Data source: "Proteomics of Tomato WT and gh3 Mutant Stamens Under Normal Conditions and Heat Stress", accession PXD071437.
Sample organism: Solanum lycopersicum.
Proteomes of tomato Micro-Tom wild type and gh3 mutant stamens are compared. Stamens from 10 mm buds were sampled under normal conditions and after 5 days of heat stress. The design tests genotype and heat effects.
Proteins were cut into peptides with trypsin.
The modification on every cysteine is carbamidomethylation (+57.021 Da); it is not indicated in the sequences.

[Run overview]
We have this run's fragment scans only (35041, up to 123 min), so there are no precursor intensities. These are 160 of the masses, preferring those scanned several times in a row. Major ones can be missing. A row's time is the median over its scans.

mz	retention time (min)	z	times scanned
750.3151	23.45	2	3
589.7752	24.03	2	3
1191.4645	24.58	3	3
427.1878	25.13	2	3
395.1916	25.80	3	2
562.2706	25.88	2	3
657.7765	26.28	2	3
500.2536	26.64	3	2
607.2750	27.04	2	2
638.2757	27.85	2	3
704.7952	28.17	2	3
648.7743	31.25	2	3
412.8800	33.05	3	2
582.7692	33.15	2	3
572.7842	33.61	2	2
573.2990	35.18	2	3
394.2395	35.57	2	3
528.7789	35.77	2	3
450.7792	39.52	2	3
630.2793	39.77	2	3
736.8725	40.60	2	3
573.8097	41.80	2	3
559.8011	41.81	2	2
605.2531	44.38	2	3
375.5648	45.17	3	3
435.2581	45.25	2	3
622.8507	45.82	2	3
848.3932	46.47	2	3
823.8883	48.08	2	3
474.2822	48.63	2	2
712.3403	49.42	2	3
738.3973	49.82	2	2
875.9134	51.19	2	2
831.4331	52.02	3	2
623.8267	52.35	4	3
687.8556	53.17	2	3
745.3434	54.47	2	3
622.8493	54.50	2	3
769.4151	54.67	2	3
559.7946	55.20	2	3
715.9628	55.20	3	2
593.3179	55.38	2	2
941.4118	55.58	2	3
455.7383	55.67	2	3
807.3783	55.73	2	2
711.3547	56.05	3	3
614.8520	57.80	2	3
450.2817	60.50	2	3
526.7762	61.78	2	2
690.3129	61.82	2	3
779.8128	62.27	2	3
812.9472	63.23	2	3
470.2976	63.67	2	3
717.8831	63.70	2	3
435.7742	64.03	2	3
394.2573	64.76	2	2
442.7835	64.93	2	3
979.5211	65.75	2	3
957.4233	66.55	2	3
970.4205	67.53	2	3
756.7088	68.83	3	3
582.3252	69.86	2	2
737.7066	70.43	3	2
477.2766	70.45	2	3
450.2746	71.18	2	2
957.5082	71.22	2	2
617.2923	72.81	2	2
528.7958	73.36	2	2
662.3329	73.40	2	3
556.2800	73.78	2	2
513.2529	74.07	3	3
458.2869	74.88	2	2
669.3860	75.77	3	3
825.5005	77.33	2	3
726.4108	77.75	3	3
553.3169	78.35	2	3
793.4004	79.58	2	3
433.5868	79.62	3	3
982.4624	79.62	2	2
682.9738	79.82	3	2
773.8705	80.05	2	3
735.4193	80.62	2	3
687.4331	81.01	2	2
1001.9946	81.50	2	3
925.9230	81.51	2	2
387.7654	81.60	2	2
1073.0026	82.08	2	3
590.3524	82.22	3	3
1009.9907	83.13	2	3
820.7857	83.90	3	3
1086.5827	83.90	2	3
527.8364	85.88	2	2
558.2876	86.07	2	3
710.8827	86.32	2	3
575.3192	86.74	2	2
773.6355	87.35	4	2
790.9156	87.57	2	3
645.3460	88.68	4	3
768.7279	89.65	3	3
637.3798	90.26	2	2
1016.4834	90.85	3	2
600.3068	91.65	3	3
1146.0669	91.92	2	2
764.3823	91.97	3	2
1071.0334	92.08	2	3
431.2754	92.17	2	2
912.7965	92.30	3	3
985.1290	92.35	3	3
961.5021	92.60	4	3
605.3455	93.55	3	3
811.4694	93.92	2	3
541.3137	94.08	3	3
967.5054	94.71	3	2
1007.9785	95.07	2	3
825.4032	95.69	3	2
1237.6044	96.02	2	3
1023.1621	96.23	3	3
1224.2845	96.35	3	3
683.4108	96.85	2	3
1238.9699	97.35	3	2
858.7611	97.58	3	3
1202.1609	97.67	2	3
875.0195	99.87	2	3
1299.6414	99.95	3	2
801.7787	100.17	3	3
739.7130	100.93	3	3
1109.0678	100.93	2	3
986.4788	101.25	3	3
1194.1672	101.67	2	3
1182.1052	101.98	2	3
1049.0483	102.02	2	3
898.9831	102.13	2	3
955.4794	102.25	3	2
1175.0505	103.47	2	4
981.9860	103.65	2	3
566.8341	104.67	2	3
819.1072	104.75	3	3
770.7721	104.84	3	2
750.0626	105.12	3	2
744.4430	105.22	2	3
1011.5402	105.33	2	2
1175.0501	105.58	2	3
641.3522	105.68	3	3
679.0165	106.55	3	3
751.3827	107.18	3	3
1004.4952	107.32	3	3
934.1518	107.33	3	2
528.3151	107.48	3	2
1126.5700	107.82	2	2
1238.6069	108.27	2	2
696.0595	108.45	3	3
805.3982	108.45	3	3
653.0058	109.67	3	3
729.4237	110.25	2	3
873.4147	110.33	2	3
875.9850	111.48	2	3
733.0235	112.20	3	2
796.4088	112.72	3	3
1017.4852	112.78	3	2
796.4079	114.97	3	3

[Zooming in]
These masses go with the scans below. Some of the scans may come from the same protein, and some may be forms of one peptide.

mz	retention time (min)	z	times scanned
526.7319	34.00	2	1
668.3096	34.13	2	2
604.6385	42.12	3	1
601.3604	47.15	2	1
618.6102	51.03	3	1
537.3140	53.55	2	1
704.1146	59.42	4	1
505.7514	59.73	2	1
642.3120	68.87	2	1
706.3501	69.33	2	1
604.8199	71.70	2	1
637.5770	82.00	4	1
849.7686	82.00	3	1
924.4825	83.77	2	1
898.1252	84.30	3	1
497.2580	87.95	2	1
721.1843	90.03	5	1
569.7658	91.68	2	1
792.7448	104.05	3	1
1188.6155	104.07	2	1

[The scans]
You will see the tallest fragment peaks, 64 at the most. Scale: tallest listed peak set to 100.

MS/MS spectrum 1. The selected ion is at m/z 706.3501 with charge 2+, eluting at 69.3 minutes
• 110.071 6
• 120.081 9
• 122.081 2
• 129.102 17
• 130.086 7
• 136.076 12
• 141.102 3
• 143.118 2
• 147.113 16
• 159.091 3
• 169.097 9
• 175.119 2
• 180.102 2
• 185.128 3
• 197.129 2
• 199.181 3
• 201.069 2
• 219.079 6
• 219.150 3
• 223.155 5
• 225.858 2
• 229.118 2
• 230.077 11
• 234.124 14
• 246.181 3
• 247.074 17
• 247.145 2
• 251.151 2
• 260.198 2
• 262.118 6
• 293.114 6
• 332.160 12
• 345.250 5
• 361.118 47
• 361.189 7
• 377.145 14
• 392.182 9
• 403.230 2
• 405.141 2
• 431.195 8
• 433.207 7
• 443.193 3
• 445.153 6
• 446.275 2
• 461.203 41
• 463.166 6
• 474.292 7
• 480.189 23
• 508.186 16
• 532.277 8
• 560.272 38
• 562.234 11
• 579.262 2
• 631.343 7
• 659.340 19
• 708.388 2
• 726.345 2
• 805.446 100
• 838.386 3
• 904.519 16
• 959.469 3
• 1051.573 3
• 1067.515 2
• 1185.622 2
Fragment matches: y1 (147.11), y2 (246.18), y3 (345.25), y4 (474.29), y6 (708.39), y7 (805.45), y7++ (403.23), y8 (904.52), y9 (1051.57), b2 (247.07), b3 (361.12), b4 (508.19), y1-H2O (129.10), y1-NH3 (130.09), a2 (219.08), a4 (480.19), int. PA-CO (141.10), int. PA (169.10), int. VP (197.13), int. FV-CO (219.15), int. EV (229.12), int. DN (230.08), int. NF-CO (234.12), int. FV (247.15), int. NF (262.12), int. YE (293.11), int. PAY (332.16), int. NFV (361.19), int. DNF (377.15), int. YEV (392.18), int. PAYE (461.20), int. PAYEV (560.27), int. PAYEVV (659.34), F immonium (120.08), Y immonium (136.08)
Call: MDNFVPAYEVVK (confident)

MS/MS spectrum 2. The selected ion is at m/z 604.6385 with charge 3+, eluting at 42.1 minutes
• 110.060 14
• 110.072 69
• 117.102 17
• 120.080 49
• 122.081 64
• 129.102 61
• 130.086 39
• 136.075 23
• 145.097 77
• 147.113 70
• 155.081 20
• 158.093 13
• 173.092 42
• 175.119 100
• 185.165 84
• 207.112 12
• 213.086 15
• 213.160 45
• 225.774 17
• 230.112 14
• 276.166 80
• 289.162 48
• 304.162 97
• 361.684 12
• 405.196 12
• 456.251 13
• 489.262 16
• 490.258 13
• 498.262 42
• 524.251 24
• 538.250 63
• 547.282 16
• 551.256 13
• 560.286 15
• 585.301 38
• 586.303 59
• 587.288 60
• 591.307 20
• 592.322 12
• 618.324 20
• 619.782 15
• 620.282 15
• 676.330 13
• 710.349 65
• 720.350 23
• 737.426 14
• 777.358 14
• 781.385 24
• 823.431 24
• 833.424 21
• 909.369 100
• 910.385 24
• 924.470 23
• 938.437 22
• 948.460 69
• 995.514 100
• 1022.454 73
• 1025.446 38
Fragment matches: y1 (147.11), y6 (737.43), b4 (456.25), b5 (585.30), b6++ (361.68), b7++ (405.20), b8 (938.44), b9++ (538.25), b10++ (619.78), b11++ (676.33), y1-H2O (129.10), y1-NH3 (130.09), H immonium (110.07), Y immonium (136.08), b10++ isotope (620.28)
Call: RGEIEHSEHYLSNLK (confident)

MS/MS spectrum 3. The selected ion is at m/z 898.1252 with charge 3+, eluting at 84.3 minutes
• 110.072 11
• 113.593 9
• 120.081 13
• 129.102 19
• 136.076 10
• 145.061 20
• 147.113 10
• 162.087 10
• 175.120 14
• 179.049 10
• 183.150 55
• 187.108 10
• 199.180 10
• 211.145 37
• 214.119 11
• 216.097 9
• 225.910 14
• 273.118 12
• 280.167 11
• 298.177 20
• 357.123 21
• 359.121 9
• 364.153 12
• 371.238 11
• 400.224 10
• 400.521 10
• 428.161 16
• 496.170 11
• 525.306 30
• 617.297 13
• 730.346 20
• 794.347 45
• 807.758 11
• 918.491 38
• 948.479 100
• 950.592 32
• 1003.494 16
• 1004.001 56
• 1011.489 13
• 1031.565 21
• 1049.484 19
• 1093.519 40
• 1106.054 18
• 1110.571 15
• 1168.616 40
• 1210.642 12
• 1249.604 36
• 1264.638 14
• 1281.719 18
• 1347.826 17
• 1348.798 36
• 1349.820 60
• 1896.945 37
Fragment matches: y1 (147.11), y9 (918.49), y10 (1031.57), y11 (1168.62), y12 (1281.72), y18++ (948.48), y23++ (1210.64), b2 (145.06), b3 (273.12), y1-H2O (129.10), y19-H2O++ (1003.49), y19-NH3++ (1004.00), b11-NH3 (1049.48), b25-H2O++ (1264.64), int. PLS-H2O (280.17), int. PLS (298.18), int. PLSVQ (525.31), H immonium (110.07)
Call: SGQPLSVQPGDDMVLHLSQASLGEVK (probable)

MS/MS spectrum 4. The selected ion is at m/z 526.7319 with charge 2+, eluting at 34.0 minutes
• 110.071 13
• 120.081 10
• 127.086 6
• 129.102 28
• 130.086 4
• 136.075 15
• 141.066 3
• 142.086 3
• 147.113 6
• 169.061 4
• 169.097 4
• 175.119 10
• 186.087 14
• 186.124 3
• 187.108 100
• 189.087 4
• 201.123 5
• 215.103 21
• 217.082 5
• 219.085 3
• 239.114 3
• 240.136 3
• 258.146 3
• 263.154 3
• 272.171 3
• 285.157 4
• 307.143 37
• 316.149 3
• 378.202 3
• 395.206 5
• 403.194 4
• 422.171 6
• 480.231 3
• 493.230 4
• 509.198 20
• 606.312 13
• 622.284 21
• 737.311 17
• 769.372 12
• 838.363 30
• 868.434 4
Fragment matches: y1 (147.11), y2 (307.14), y3 (422.17), y4 (509.20), y5 (622.28), y6 (737.31), y7 (838.36), b2 (215.10), b3 (316.15), y1-H2O (129.10), y1-NH3 (130.09), a2 (187.11), int. TD-CO (189.09), int. VT (201.12), int. TD (217.08)
Call: DVTDLSDCK (confident)

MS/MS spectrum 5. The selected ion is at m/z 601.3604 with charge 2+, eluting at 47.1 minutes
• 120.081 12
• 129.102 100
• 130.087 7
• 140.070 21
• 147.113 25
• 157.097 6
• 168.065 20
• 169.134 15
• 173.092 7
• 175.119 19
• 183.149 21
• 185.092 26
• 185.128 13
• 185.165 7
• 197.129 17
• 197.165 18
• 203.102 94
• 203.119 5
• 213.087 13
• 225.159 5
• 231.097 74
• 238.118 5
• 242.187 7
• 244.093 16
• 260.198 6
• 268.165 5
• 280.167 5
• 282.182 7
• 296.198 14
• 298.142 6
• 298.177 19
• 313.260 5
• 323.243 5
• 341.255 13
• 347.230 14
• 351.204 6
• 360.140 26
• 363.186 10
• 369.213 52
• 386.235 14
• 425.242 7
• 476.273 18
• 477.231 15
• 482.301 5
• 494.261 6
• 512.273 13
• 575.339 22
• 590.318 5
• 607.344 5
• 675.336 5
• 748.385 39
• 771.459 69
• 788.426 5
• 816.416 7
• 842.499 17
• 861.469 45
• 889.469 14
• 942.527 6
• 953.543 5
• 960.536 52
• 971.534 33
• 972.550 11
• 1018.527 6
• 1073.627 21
Fragment matches: y1 (147.11), y3 (363.19), y4 (477.23), y5 (590.32), y7 (748.39), y8 (861.47), y9 (960.54), y10 (1073.63), b2 (242.19), b3 (341.26), y1-H2O (129.10), y1-NH3 (130.09), y9-H2O (942.53), b2-NH3 (225.16), b3-H2O (323.24), a3 (313.26)
Call: KLVLGTLNSEK (confident)
Probable co-eluting peptide: TEEAPVVESIK/2 at m/z 601.32, with b2 (231.10), y2 (260.20), y3 (347.23), b3 (360.14), y4 (476.27), y5 (575.34), y7 (771.46), y8 (842.50)

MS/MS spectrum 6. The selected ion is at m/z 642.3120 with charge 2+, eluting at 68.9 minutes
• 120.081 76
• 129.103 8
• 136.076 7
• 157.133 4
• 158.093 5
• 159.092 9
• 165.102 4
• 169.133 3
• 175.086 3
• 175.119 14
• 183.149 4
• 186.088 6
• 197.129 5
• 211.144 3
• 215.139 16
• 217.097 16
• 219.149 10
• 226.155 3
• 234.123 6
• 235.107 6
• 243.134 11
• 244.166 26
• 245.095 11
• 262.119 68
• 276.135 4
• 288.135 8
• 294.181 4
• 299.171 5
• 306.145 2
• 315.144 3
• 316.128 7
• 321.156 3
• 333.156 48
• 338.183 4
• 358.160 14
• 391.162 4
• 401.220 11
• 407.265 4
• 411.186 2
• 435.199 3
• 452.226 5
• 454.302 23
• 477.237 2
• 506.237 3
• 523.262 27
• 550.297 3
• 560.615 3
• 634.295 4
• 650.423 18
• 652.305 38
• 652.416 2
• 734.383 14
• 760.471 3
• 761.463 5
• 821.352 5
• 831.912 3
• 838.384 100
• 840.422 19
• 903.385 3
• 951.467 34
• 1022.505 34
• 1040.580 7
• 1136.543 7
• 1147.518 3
Fragment matches: y1 (175.12), y2 (338.18), y3 (452.23), y4 (523.26), y5 (652.31), y6 (838.38), y7 (951.47), y8 (1022.51), y9 (1136.54), b2 (262.12), b3 (333.16), y1-NH3 (158.09), y2-NH3 (321.16), y3-NH3 (435.20), y4-NH3 (506.24), y5-H2O (634.30), y6-NH3 (821.35), y6-NH3++ (411.19), b2-NH3 (245.10), b3-H2O (315.14), b3-NH3 (316.13), a2 (234.12), int. NA (186.09), int. NAL (299.17), F immonium (120.08), Y immonium (136.08), W immonium (159.09)
Call: FNALWEANYR (confident)

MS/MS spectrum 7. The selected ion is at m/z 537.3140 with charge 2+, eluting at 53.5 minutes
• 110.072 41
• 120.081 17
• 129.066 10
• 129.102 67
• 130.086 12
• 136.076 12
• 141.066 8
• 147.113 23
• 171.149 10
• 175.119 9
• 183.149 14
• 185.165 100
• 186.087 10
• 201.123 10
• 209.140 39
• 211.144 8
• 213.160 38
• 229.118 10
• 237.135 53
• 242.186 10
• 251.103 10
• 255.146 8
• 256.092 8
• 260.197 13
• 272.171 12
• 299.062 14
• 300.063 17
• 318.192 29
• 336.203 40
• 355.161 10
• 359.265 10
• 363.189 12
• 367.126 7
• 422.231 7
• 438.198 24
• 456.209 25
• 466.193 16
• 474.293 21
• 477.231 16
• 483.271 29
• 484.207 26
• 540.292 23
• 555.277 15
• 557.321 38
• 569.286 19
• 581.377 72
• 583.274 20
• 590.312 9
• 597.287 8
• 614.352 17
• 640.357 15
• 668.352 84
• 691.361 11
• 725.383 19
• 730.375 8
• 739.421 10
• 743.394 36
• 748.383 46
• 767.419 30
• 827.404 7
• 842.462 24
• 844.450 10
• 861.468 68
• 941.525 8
Compared with scan 5, this peptide measures about 128.09 Da lighter. Shared peaks include that scan's y1, y3, y4, y5, y7 and y8. Shifted by that mass: scan 5's b3 to 213.16 (b2 here).
Fragment matches: y1 (147.11), y3 (363.19), y4 (477.23), y5 (590.31), y6 (691.36), y7 (748.38), y8 (861.47), b2 (213.16), y1-H2O (129.10), y1-NH3 (130.09), y7-H2O (730.38), y8-H2O++ (422.23), a2 (185.17)
Call: LVLGTLNSEK (confident)

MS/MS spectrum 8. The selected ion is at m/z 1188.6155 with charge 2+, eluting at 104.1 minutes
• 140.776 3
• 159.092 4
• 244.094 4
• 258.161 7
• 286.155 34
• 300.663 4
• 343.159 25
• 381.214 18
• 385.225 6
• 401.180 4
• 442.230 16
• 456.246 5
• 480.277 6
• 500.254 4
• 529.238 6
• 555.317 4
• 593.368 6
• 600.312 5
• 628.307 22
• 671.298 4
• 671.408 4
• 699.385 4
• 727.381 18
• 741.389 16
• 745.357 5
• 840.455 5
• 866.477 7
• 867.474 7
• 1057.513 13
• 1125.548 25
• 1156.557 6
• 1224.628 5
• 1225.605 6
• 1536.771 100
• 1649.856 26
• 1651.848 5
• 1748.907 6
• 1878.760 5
Fragment matches: y3 (381.21), y4 (480.28), y5 (593.37), y7 (866.48), y10 (1125.55), y11 (1224.63), y14 (1536.77), y15 (1649.86), y16 (1748.91), b2 (286.16), b3 (385.23), b4 (500.25), b5 (628.31), b6 (727.38), b7 (840.46), a2 (258.16), a5 (600.31), a6 (699.39), int. DQ (244.09), int. VDQ (343.16), int. WVD (401.18), int. VDQV (442.23), int. DQVL (456.25), int. WVDQ (529.24), W immonium (159.09), y7 isotope (867.47)
Call: VWVDQVLPSQVGSDSWLVSFK (confident)

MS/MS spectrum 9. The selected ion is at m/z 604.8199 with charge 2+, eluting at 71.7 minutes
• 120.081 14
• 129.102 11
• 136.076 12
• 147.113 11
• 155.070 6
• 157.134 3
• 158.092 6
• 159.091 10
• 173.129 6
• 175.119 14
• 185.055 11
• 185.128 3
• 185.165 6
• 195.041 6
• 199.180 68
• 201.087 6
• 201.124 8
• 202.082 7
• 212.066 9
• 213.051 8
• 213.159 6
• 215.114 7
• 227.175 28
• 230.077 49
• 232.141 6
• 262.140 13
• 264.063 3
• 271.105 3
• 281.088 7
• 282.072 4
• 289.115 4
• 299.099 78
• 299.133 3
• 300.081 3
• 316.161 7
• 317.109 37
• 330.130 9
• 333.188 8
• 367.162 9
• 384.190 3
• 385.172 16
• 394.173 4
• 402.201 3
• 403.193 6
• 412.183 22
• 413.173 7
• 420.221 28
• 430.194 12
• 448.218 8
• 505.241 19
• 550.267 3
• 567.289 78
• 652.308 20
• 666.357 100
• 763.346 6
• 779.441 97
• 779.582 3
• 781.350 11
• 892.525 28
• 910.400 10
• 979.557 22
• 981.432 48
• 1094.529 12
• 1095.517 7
Fragment matches: y1 (175.12), y2 (232.14), y3 (333.19), y4 (420.22), y5 (567.29), y6 (666.36), y7 (779.44), y8 (892.53), y9 (979.56), b2 (230.08), b3 (317.11), b4 (430.19), y1-NH3 (158.09), y2-NH3 (215.11), y3-NH3 (316.16), y4-NH3 (403.19), y5-NH3 (550.27), b2-H2O (212.07), b2-NH3 (213.05), b3-H2O (299.10), b3-NH3 (300.08), b4-H2O (412.18), a2 (202.08), a3 (289.12), a4 (402.20), int. SL-CO (173.13), int. LV-CO (185.17), int. LL-CO (199.18), int. SL (201.12), int. LV (213.16), int. LL (227.18), F immonium (120.08)
Call: DNSLLVFSTGR (confident)

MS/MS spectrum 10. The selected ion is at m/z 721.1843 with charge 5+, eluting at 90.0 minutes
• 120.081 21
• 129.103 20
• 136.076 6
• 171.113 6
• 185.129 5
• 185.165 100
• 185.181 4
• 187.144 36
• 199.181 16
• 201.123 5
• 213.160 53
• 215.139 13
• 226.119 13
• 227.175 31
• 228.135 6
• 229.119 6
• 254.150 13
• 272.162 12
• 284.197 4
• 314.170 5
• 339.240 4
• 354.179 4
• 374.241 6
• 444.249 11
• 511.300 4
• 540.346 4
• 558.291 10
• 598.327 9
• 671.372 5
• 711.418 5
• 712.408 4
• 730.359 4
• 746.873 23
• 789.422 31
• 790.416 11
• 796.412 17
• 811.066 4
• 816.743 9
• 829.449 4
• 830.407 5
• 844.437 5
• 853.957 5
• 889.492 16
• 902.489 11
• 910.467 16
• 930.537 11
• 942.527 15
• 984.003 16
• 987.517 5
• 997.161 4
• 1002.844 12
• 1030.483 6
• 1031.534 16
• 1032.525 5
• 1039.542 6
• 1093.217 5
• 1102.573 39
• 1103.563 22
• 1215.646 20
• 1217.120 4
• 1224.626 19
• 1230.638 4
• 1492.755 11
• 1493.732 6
Fragment matches: y3 (374.24), y4 (511.30), y5 (598.33), y6 (711.42), y8 (987.52), y9 (1102.57), y10 (1230.64), y12 (1492.76), y12++ (746.87), y13++ (796.41), y15++ (910.47), y16++ (984.00), y20++ (1224.63), y20+++ (816.74), b2 (213.16), y1-H2O (129.10), y14-NH3++ (844.44), y18-NH3++ (1103.56), a2 (185.17), int. LG (171.11), int. TL-CO (187.14), int. LS (201.12), int. TL (215.14), int. PQ (226.12), int. LN (228.14), int. DL (229.12), int. LGT-H2O (254.15), int. LGT (272.16), int. PQQ (354.18), int. SEKV (444.25), F immonium (120.08)
Call: LVLGTLNSEKVPQQQFDLVFDKDFELSHNLK (probable)

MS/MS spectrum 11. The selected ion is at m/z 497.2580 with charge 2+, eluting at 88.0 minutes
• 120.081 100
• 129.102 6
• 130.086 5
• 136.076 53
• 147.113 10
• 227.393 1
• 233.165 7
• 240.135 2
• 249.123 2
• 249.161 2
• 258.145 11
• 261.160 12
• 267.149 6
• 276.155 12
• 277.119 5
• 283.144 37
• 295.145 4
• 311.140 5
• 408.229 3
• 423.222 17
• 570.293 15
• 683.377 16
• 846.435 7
Fragment matches: y1 (147.11), y2 (276.16), y3 (423.22), y4 (570.29), y5 (683.38), y6 (846.44), b2 (311.14), y1-H2O (129.10), y1-NH3 (130.09), y2-H2O (258.15), a2 (283.14), int. LF-CO (233.17), int. FE-CO (249.12), int. LF (261.16), int. FF-CO (267.15), int. FE (277.12), int. FF (295.15), int. LFF (408.23), F immonium (120.08), Y immonium (136.08)
Call: FYLFFEK (confident)

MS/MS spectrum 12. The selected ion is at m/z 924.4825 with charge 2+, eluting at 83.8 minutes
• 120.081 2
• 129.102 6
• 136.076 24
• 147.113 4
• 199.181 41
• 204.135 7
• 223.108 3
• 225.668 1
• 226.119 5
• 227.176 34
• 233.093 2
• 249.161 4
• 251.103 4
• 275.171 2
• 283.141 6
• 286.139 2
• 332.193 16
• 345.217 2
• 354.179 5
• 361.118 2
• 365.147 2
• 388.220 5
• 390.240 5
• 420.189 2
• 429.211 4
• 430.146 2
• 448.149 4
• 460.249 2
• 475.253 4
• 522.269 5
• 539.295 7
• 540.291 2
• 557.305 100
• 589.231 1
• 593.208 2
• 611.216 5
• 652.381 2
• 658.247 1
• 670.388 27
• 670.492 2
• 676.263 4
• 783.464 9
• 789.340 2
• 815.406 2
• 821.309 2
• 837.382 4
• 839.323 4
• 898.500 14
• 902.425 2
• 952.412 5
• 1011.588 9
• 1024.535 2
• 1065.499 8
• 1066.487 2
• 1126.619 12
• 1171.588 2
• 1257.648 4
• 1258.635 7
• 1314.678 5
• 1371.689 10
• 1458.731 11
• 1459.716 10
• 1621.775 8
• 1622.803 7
Fragment matches: y1 (147.11), y2 (204.14), y3 (275.17), y4 (332.19), y5 (460.25), y6 (557.31), y7 (670.39), y8 (783.46), y9 (898.50), y10 (1011.59), y11 (1126.62), y12 (1257.65), y13 (1314.68), y14 (1371.69), y15 (1458.73), y16 (1621.78), b2 (227.18), b3 (390.24), b8 (837.38), b10 (1065.50), y1-H2O (129.10), a2 (199.18), int. YS-CO (223.11), int. PQ (226.12), int. YS-H2O (233.09), int. YS (251.10), int. PQG (283.14), int. PQGA (354.18), int. GGMD (361.12), int. YSGG (365.15), Y immonium (136.08)
Call: IIYSGGMDLDILPQGAGK (confident)

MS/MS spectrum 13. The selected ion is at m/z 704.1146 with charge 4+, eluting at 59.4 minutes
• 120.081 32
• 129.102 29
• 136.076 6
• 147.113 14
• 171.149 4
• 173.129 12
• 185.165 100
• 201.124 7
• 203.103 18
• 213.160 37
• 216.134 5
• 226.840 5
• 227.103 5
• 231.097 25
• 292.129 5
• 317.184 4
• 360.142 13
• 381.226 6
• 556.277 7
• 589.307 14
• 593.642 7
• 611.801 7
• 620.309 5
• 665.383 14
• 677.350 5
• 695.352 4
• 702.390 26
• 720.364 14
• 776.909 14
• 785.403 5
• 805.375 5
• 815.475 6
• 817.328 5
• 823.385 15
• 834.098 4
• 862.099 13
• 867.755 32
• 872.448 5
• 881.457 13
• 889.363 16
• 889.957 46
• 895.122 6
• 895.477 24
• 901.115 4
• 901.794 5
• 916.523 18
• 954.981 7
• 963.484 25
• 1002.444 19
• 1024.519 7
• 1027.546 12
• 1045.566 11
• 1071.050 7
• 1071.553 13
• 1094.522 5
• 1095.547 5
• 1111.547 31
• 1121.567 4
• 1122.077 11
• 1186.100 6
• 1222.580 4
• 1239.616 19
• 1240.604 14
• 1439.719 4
Fragment matches: y1 (147.11), y3 (381.23), y5 (665.38), y7 (895.48), y8 (1024.52), y9 (1111.55), y9++ (556.28), y10 (1239.62), y10++ (620.31), y12 (1439.72), y12++ (720.36), y13++ (776.91), y15++ (889.96), y15+++ (593.64), y16++ (963.48), y17++ (1027.55), y18++ (1071.05), y19++ (1121.57), y20++ (1186.10), y21+++ (834.10), y22+++ (867.76), b2 (213.16), y1-H2O (129.10), y9-NH3 (1094.52), y10-NH3 (1222.58), y10-NH3++ (611.80), y15-NH3++ (881.46), y16-NH3++ (954.98), a2 (185.17), int. VT-CO (173.13), int. VT (201.12), int. TE-CO (203.10), int. SK (216.13), int. PE (227.10), int. TE (231.10), int. TSK (317.18), int. TEE (360.14), F immonium (120.08), y18++ isotope (1071.55), y19++ isotope (1122.08)
Call: IVTEETSKFPELSLQSETEQRPHK (confident)

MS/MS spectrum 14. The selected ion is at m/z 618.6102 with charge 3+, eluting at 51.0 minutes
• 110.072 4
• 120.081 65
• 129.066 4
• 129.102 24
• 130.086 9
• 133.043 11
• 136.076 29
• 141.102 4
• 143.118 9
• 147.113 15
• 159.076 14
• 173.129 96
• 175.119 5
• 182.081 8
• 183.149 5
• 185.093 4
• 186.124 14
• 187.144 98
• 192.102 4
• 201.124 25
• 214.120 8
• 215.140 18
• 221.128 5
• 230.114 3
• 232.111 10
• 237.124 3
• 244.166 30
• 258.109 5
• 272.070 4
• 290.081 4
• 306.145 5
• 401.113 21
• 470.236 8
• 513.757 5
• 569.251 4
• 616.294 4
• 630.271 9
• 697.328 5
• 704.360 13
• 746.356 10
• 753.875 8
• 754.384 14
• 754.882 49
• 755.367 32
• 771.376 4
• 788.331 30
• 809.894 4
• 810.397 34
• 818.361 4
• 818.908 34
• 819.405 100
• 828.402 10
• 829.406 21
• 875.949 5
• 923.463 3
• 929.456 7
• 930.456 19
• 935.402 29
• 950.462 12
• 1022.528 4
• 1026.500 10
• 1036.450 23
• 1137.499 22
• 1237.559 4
Fragment matches: y1 (147.11), y4 (470.24), y5 (630.27), y7 (788.33), y8 (935.40), y9 (1036.45), y10 (1137.50), y10++ (569.25), b2 (201.12), b7 (818.36), y1-H2O (129.10), y1-NH3 (130.09), a2 (173.13), int. TFG (306.15), H immonium (110.07), F immonium (120.08), C(cam) immonium (133.04)
Call: SLQECVTTFGTCHADK (confident)

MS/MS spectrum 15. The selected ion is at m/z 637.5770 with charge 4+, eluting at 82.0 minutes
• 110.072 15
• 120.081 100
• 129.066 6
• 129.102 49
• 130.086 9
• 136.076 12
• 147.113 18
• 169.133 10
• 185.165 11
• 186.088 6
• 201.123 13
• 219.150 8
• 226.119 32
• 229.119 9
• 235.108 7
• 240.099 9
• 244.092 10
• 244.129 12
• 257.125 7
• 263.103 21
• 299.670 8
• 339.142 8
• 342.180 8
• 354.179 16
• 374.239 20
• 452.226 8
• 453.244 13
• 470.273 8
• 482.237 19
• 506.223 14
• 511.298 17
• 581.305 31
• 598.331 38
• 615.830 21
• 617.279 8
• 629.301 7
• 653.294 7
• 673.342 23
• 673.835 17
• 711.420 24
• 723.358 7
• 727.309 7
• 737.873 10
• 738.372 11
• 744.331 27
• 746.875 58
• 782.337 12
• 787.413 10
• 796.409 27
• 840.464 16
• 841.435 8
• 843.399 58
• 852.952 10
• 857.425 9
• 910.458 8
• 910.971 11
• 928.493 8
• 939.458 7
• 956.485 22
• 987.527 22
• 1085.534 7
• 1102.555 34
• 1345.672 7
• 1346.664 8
Compared with scan 10, the neutral mass is about 1054.61 Da lighter. The peaks in common include scan 10's y4, y5, y6, y8, y9, y12++, y13++ and y15++.
Fragment matches: y1 (147.11), y3 (374.24), y4 (511.30), y5 (598.33), y5++ (299.67), y6 (711.42), y7 (840.46), y8 (987.53), y9 (1102.56), y10++ (615.83), y11 (1345.67), y11++ (673.34), y12++ (746.88), y13++ (796.41), y14++ (852.95), y15++ (910.46), b4 (453.24), b5 (581.31), b7 (843.40), b8 (956.49), y1-H2O (129.10), y1-NH3 (130.09), y9-NH3 (1085.53), y12-H2O++ (737.87), y13-H2O++ (787.41), b8-NH3 (939.46), a2 (169.13), a8 (928.49), int. LS (201.12), int. PQ (226.12), int. DL (229.12), int. FD-CO (235.11), int. DK (244.13), int. QQ (257.13), int. FD (263.10), int. SHN (339.14), int. PQQ (354.18), int. LSHN (452.23), int. PQQQ (482.24), int. FDKD (506.22), int. PQQQF (629.30), int. PQQQFD (744.33), H immonium (110.07), F immonium (120.08), y12-H2O++ isotope (738.37), y11 isotope (1346.66)
Call: VPQQQFDLVFDKDFELSHNLK (confident)

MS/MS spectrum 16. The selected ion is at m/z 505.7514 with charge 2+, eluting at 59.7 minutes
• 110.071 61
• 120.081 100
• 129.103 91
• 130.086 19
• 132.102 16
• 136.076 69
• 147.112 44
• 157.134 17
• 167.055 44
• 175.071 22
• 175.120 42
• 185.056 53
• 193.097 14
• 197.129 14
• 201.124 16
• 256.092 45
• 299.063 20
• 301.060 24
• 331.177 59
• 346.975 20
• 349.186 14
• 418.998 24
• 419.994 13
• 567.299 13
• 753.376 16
Fragment matches: none
Call: unassigned

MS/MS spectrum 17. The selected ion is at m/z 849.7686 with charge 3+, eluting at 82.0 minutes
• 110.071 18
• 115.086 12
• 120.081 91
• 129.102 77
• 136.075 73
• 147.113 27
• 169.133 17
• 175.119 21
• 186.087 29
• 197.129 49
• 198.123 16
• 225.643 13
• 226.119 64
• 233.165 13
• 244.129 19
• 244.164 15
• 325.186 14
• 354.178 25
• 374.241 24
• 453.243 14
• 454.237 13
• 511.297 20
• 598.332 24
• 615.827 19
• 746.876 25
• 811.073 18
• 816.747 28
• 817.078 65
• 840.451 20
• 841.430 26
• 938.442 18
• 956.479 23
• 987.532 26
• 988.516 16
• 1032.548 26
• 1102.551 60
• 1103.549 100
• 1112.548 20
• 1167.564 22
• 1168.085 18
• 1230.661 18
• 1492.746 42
Same neutral mass as scan 15, at another charge and at about the same time. Recurring here: that scan's y3, y4, y5, y7, y8, y9, y10++ and y12++.
Fragment matches: y1 (147.11), y3 (374.24), y4 (511.30), y5 (598.33), y7 (840.45), y8 (987.53), y9 (1102.55), y10 (1230.66), y10++ (615.83), y12 (1492.75), y12++ (746.88), y20+++ (816.75), b2 (197.13), b3 (325.19), b4 (453.24), b8 (956.48), y1-H2O (129.10), y18-NH3++ (1103.55), y19-NH3++ (1167.56), a2 (169.13), int. PQ-CO (198.12), int. PQ (226.12), int. DK (244.13), int. PQQ (354.18), H immonium (110.07), F immonium (120.08), y20+++ isotope (817.08)
Call: VPQQQFDLVFDKDFELSHNLK (confident)

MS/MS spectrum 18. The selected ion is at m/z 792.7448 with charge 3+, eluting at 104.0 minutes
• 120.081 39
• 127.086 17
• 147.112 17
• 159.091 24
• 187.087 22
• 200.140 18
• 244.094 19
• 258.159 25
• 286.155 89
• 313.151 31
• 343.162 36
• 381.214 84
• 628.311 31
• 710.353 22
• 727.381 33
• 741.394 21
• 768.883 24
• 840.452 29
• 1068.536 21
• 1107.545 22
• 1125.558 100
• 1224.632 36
Same neutral mass as scan 8, at another charge and at about the same time. Shared peaks include that scan's b2, b5, b6, b7, y3, y10 and y11.
Fragment matches: y1 (147.11), y3 (381.21), y9 (1068.54), y10 (1125.56), y11 (1224.63), y14++ (768.88), b2 (286.16), b5 (628.31), b6 (727.38), b7 (840.45), y10-H2O (1107.55), b6-NH3 (710.35), a2 (258.16), int. DQ (244.09), int. PSQ (313.15), int. VDQ (343.16), F immonium (120.08), W immonium (159.09)
Call: VWVDQVLPSQVGSDSWLVSFK (probable)

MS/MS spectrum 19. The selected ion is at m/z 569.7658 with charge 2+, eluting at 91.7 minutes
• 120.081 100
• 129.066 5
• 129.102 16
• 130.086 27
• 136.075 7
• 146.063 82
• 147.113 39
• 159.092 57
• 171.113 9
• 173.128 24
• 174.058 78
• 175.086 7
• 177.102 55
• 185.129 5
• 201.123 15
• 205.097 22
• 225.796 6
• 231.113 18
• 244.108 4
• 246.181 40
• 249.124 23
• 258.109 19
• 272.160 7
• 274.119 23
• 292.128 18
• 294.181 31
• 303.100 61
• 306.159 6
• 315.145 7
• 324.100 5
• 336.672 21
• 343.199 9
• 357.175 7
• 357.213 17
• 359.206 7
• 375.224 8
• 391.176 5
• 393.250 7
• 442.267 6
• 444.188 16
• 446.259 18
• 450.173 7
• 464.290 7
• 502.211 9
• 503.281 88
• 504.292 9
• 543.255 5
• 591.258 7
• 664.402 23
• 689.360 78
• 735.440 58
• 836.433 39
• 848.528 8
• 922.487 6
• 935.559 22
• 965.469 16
Fragment matches: y1 (147.11), y2 (246.18), y3 (375.22), y4 (446.26), y5 (503.28), y6 (689.36), y7 (836.43), y8 (965.47), b1 (174.06), b2 (303.10), b3 (450.17), y1-H2O (129.10), y1-NH3 (130.09), y3-H2O (357.21), y6-NH3++ (336.67), a1 (146.06), int. GA (129.07), int. WG (244.11), int. GAE (258.11), int. WGA (315.15), int. GAEV (357.18), int. FWG (391.18), int. WGAE (444.19), F immonium (120.08), W immonium (159.09)
Call: (+42.01)-MEFWGAEVK (confident)

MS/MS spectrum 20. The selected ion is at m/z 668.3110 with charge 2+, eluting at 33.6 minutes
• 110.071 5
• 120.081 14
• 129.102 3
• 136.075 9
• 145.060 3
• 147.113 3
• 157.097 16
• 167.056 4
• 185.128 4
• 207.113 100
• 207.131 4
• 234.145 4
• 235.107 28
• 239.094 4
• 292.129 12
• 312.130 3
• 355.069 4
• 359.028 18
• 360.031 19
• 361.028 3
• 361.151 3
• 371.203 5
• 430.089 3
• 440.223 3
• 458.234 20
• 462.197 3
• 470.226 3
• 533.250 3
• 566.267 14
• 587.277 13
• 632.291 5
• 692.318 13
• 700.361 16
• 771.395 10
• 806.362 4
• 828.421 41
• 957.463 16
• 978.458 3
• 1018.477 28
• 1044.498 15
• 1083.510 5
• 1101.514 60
Fragment matches: y1 (147.11), y2 (234.15), y3 (371.20), y4 (458.23), y5 (587.28), y6 (700.36), y7 (771.40), y8 (828.42), y9 (957.46), y10 (1044.50), y11 (1101.51), b2 (235.11), b3 (292.13), y1-H2O (129.10), y4-H2O (440.22), y9-H2O++ (470.23), y11-H2O (1083.51), b4-H2O (361.15), a2 (207.11), int. GS (145.06), int. AL (185.13), int. SHS (312.13), H immonium (110.07), F immonium (120.08)
Call: SFGSEGALESHSK (confident)

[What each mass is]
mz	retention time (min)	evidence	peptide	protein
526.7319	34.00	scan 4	DVTDLSDCK	Sucrose-phosphatase (Q84ZX6)
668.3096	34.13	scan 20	SFGSEGALESHSK	C2H2-type domain-containing protein (A0A3Q7HYW7)
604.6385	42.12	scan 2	RGEIEHSEHYLSNLK	Sucrose-phosphatase (Q84ZX6)
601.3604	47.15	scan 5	KLVLGTLNSEK	C2H2-type domain-containing protein (A0A3Q7HYW7)
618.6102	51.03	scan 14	SLQECVTTFGTCHADK	Sucrose-phosphatase (Q84ZX6)
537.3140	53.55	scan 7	LVLGTLNSEK	C2H2-type domain-containing protein (A0A3Q7HYW7)
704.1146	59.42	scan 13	IVTEETSKFPELSLQSETEQRPHK	Sucrose-phosphatase (Q84ZX6)
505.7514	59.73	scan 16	unknown	-
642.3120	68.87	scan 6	FNALWEANYR	Sucrose-phosphatase (Q84ZX6)
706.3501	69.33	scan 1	MDNFVPAYEVVK	Sucrose-phosphatase (Q84ZX6)
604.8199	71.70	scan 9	DNSLLVFSTGR	Sucrose-phosphatase (Q84ZX6)
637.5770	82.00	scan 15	VPQQQFDLVFDKDFELSHNLK	C2H2-type domain-containing protein (A0A3Q7HYW7)
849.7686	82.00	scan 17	VPQQQFDLVFDKDFELSHNLK	C2H2-type domain-containing protein (A0A3Q7HYW7)
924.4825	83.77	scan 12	IIYSGGMDLDILPQGAGK	Sucrose-phosphatase (Q84ZX6)
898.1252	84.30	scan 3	SGQPLSVQPGDDMVLHLSQASLGEVK	a variant or close relative of C2H2-type domain-containing protein (A0A3Q7HYW7)
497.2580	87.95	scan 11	FYLFFEK	Sucrose-phosphatase (Q84ZX6)
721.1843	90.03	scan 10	LVLGTLNSEKVPQQQFDLVFDKDFELSHNLK	C2H2-type domain-containing protein (A0A3Q7HYW7)
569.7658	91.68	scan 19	(+42.01)-MEFWGAEVK	C2H2-type domain-containing protein (A0A3Q7HYW7)
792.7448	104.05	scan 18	VWVDQVLPSQVGSDSWLVSFK	Sucrose-phosphatase (Q84ZX6)
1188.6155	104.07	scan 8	VWVDQVLPSQVGSDSWLVSFK	Sucrose-phosphatase (Q84ZX6)

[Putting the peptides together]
- Scans 1, 2, 4, 6, 8, 9, 11, 12, 13, 14 and 18: 10 peptides of Sucrose-phosphatase (LOC543710, Q84ZX6). These scans cover residues 34-54, 106-129, 159-176, 269-296, 299-313, 331-346 and 353-373 of its 425 residues.
- Scans 3, 5, 7, 10, 15, 17, 19 and 20: 7 peptides of C2H2-type domain-containing protein (A0A3Q7HYW7) or of its close relatives.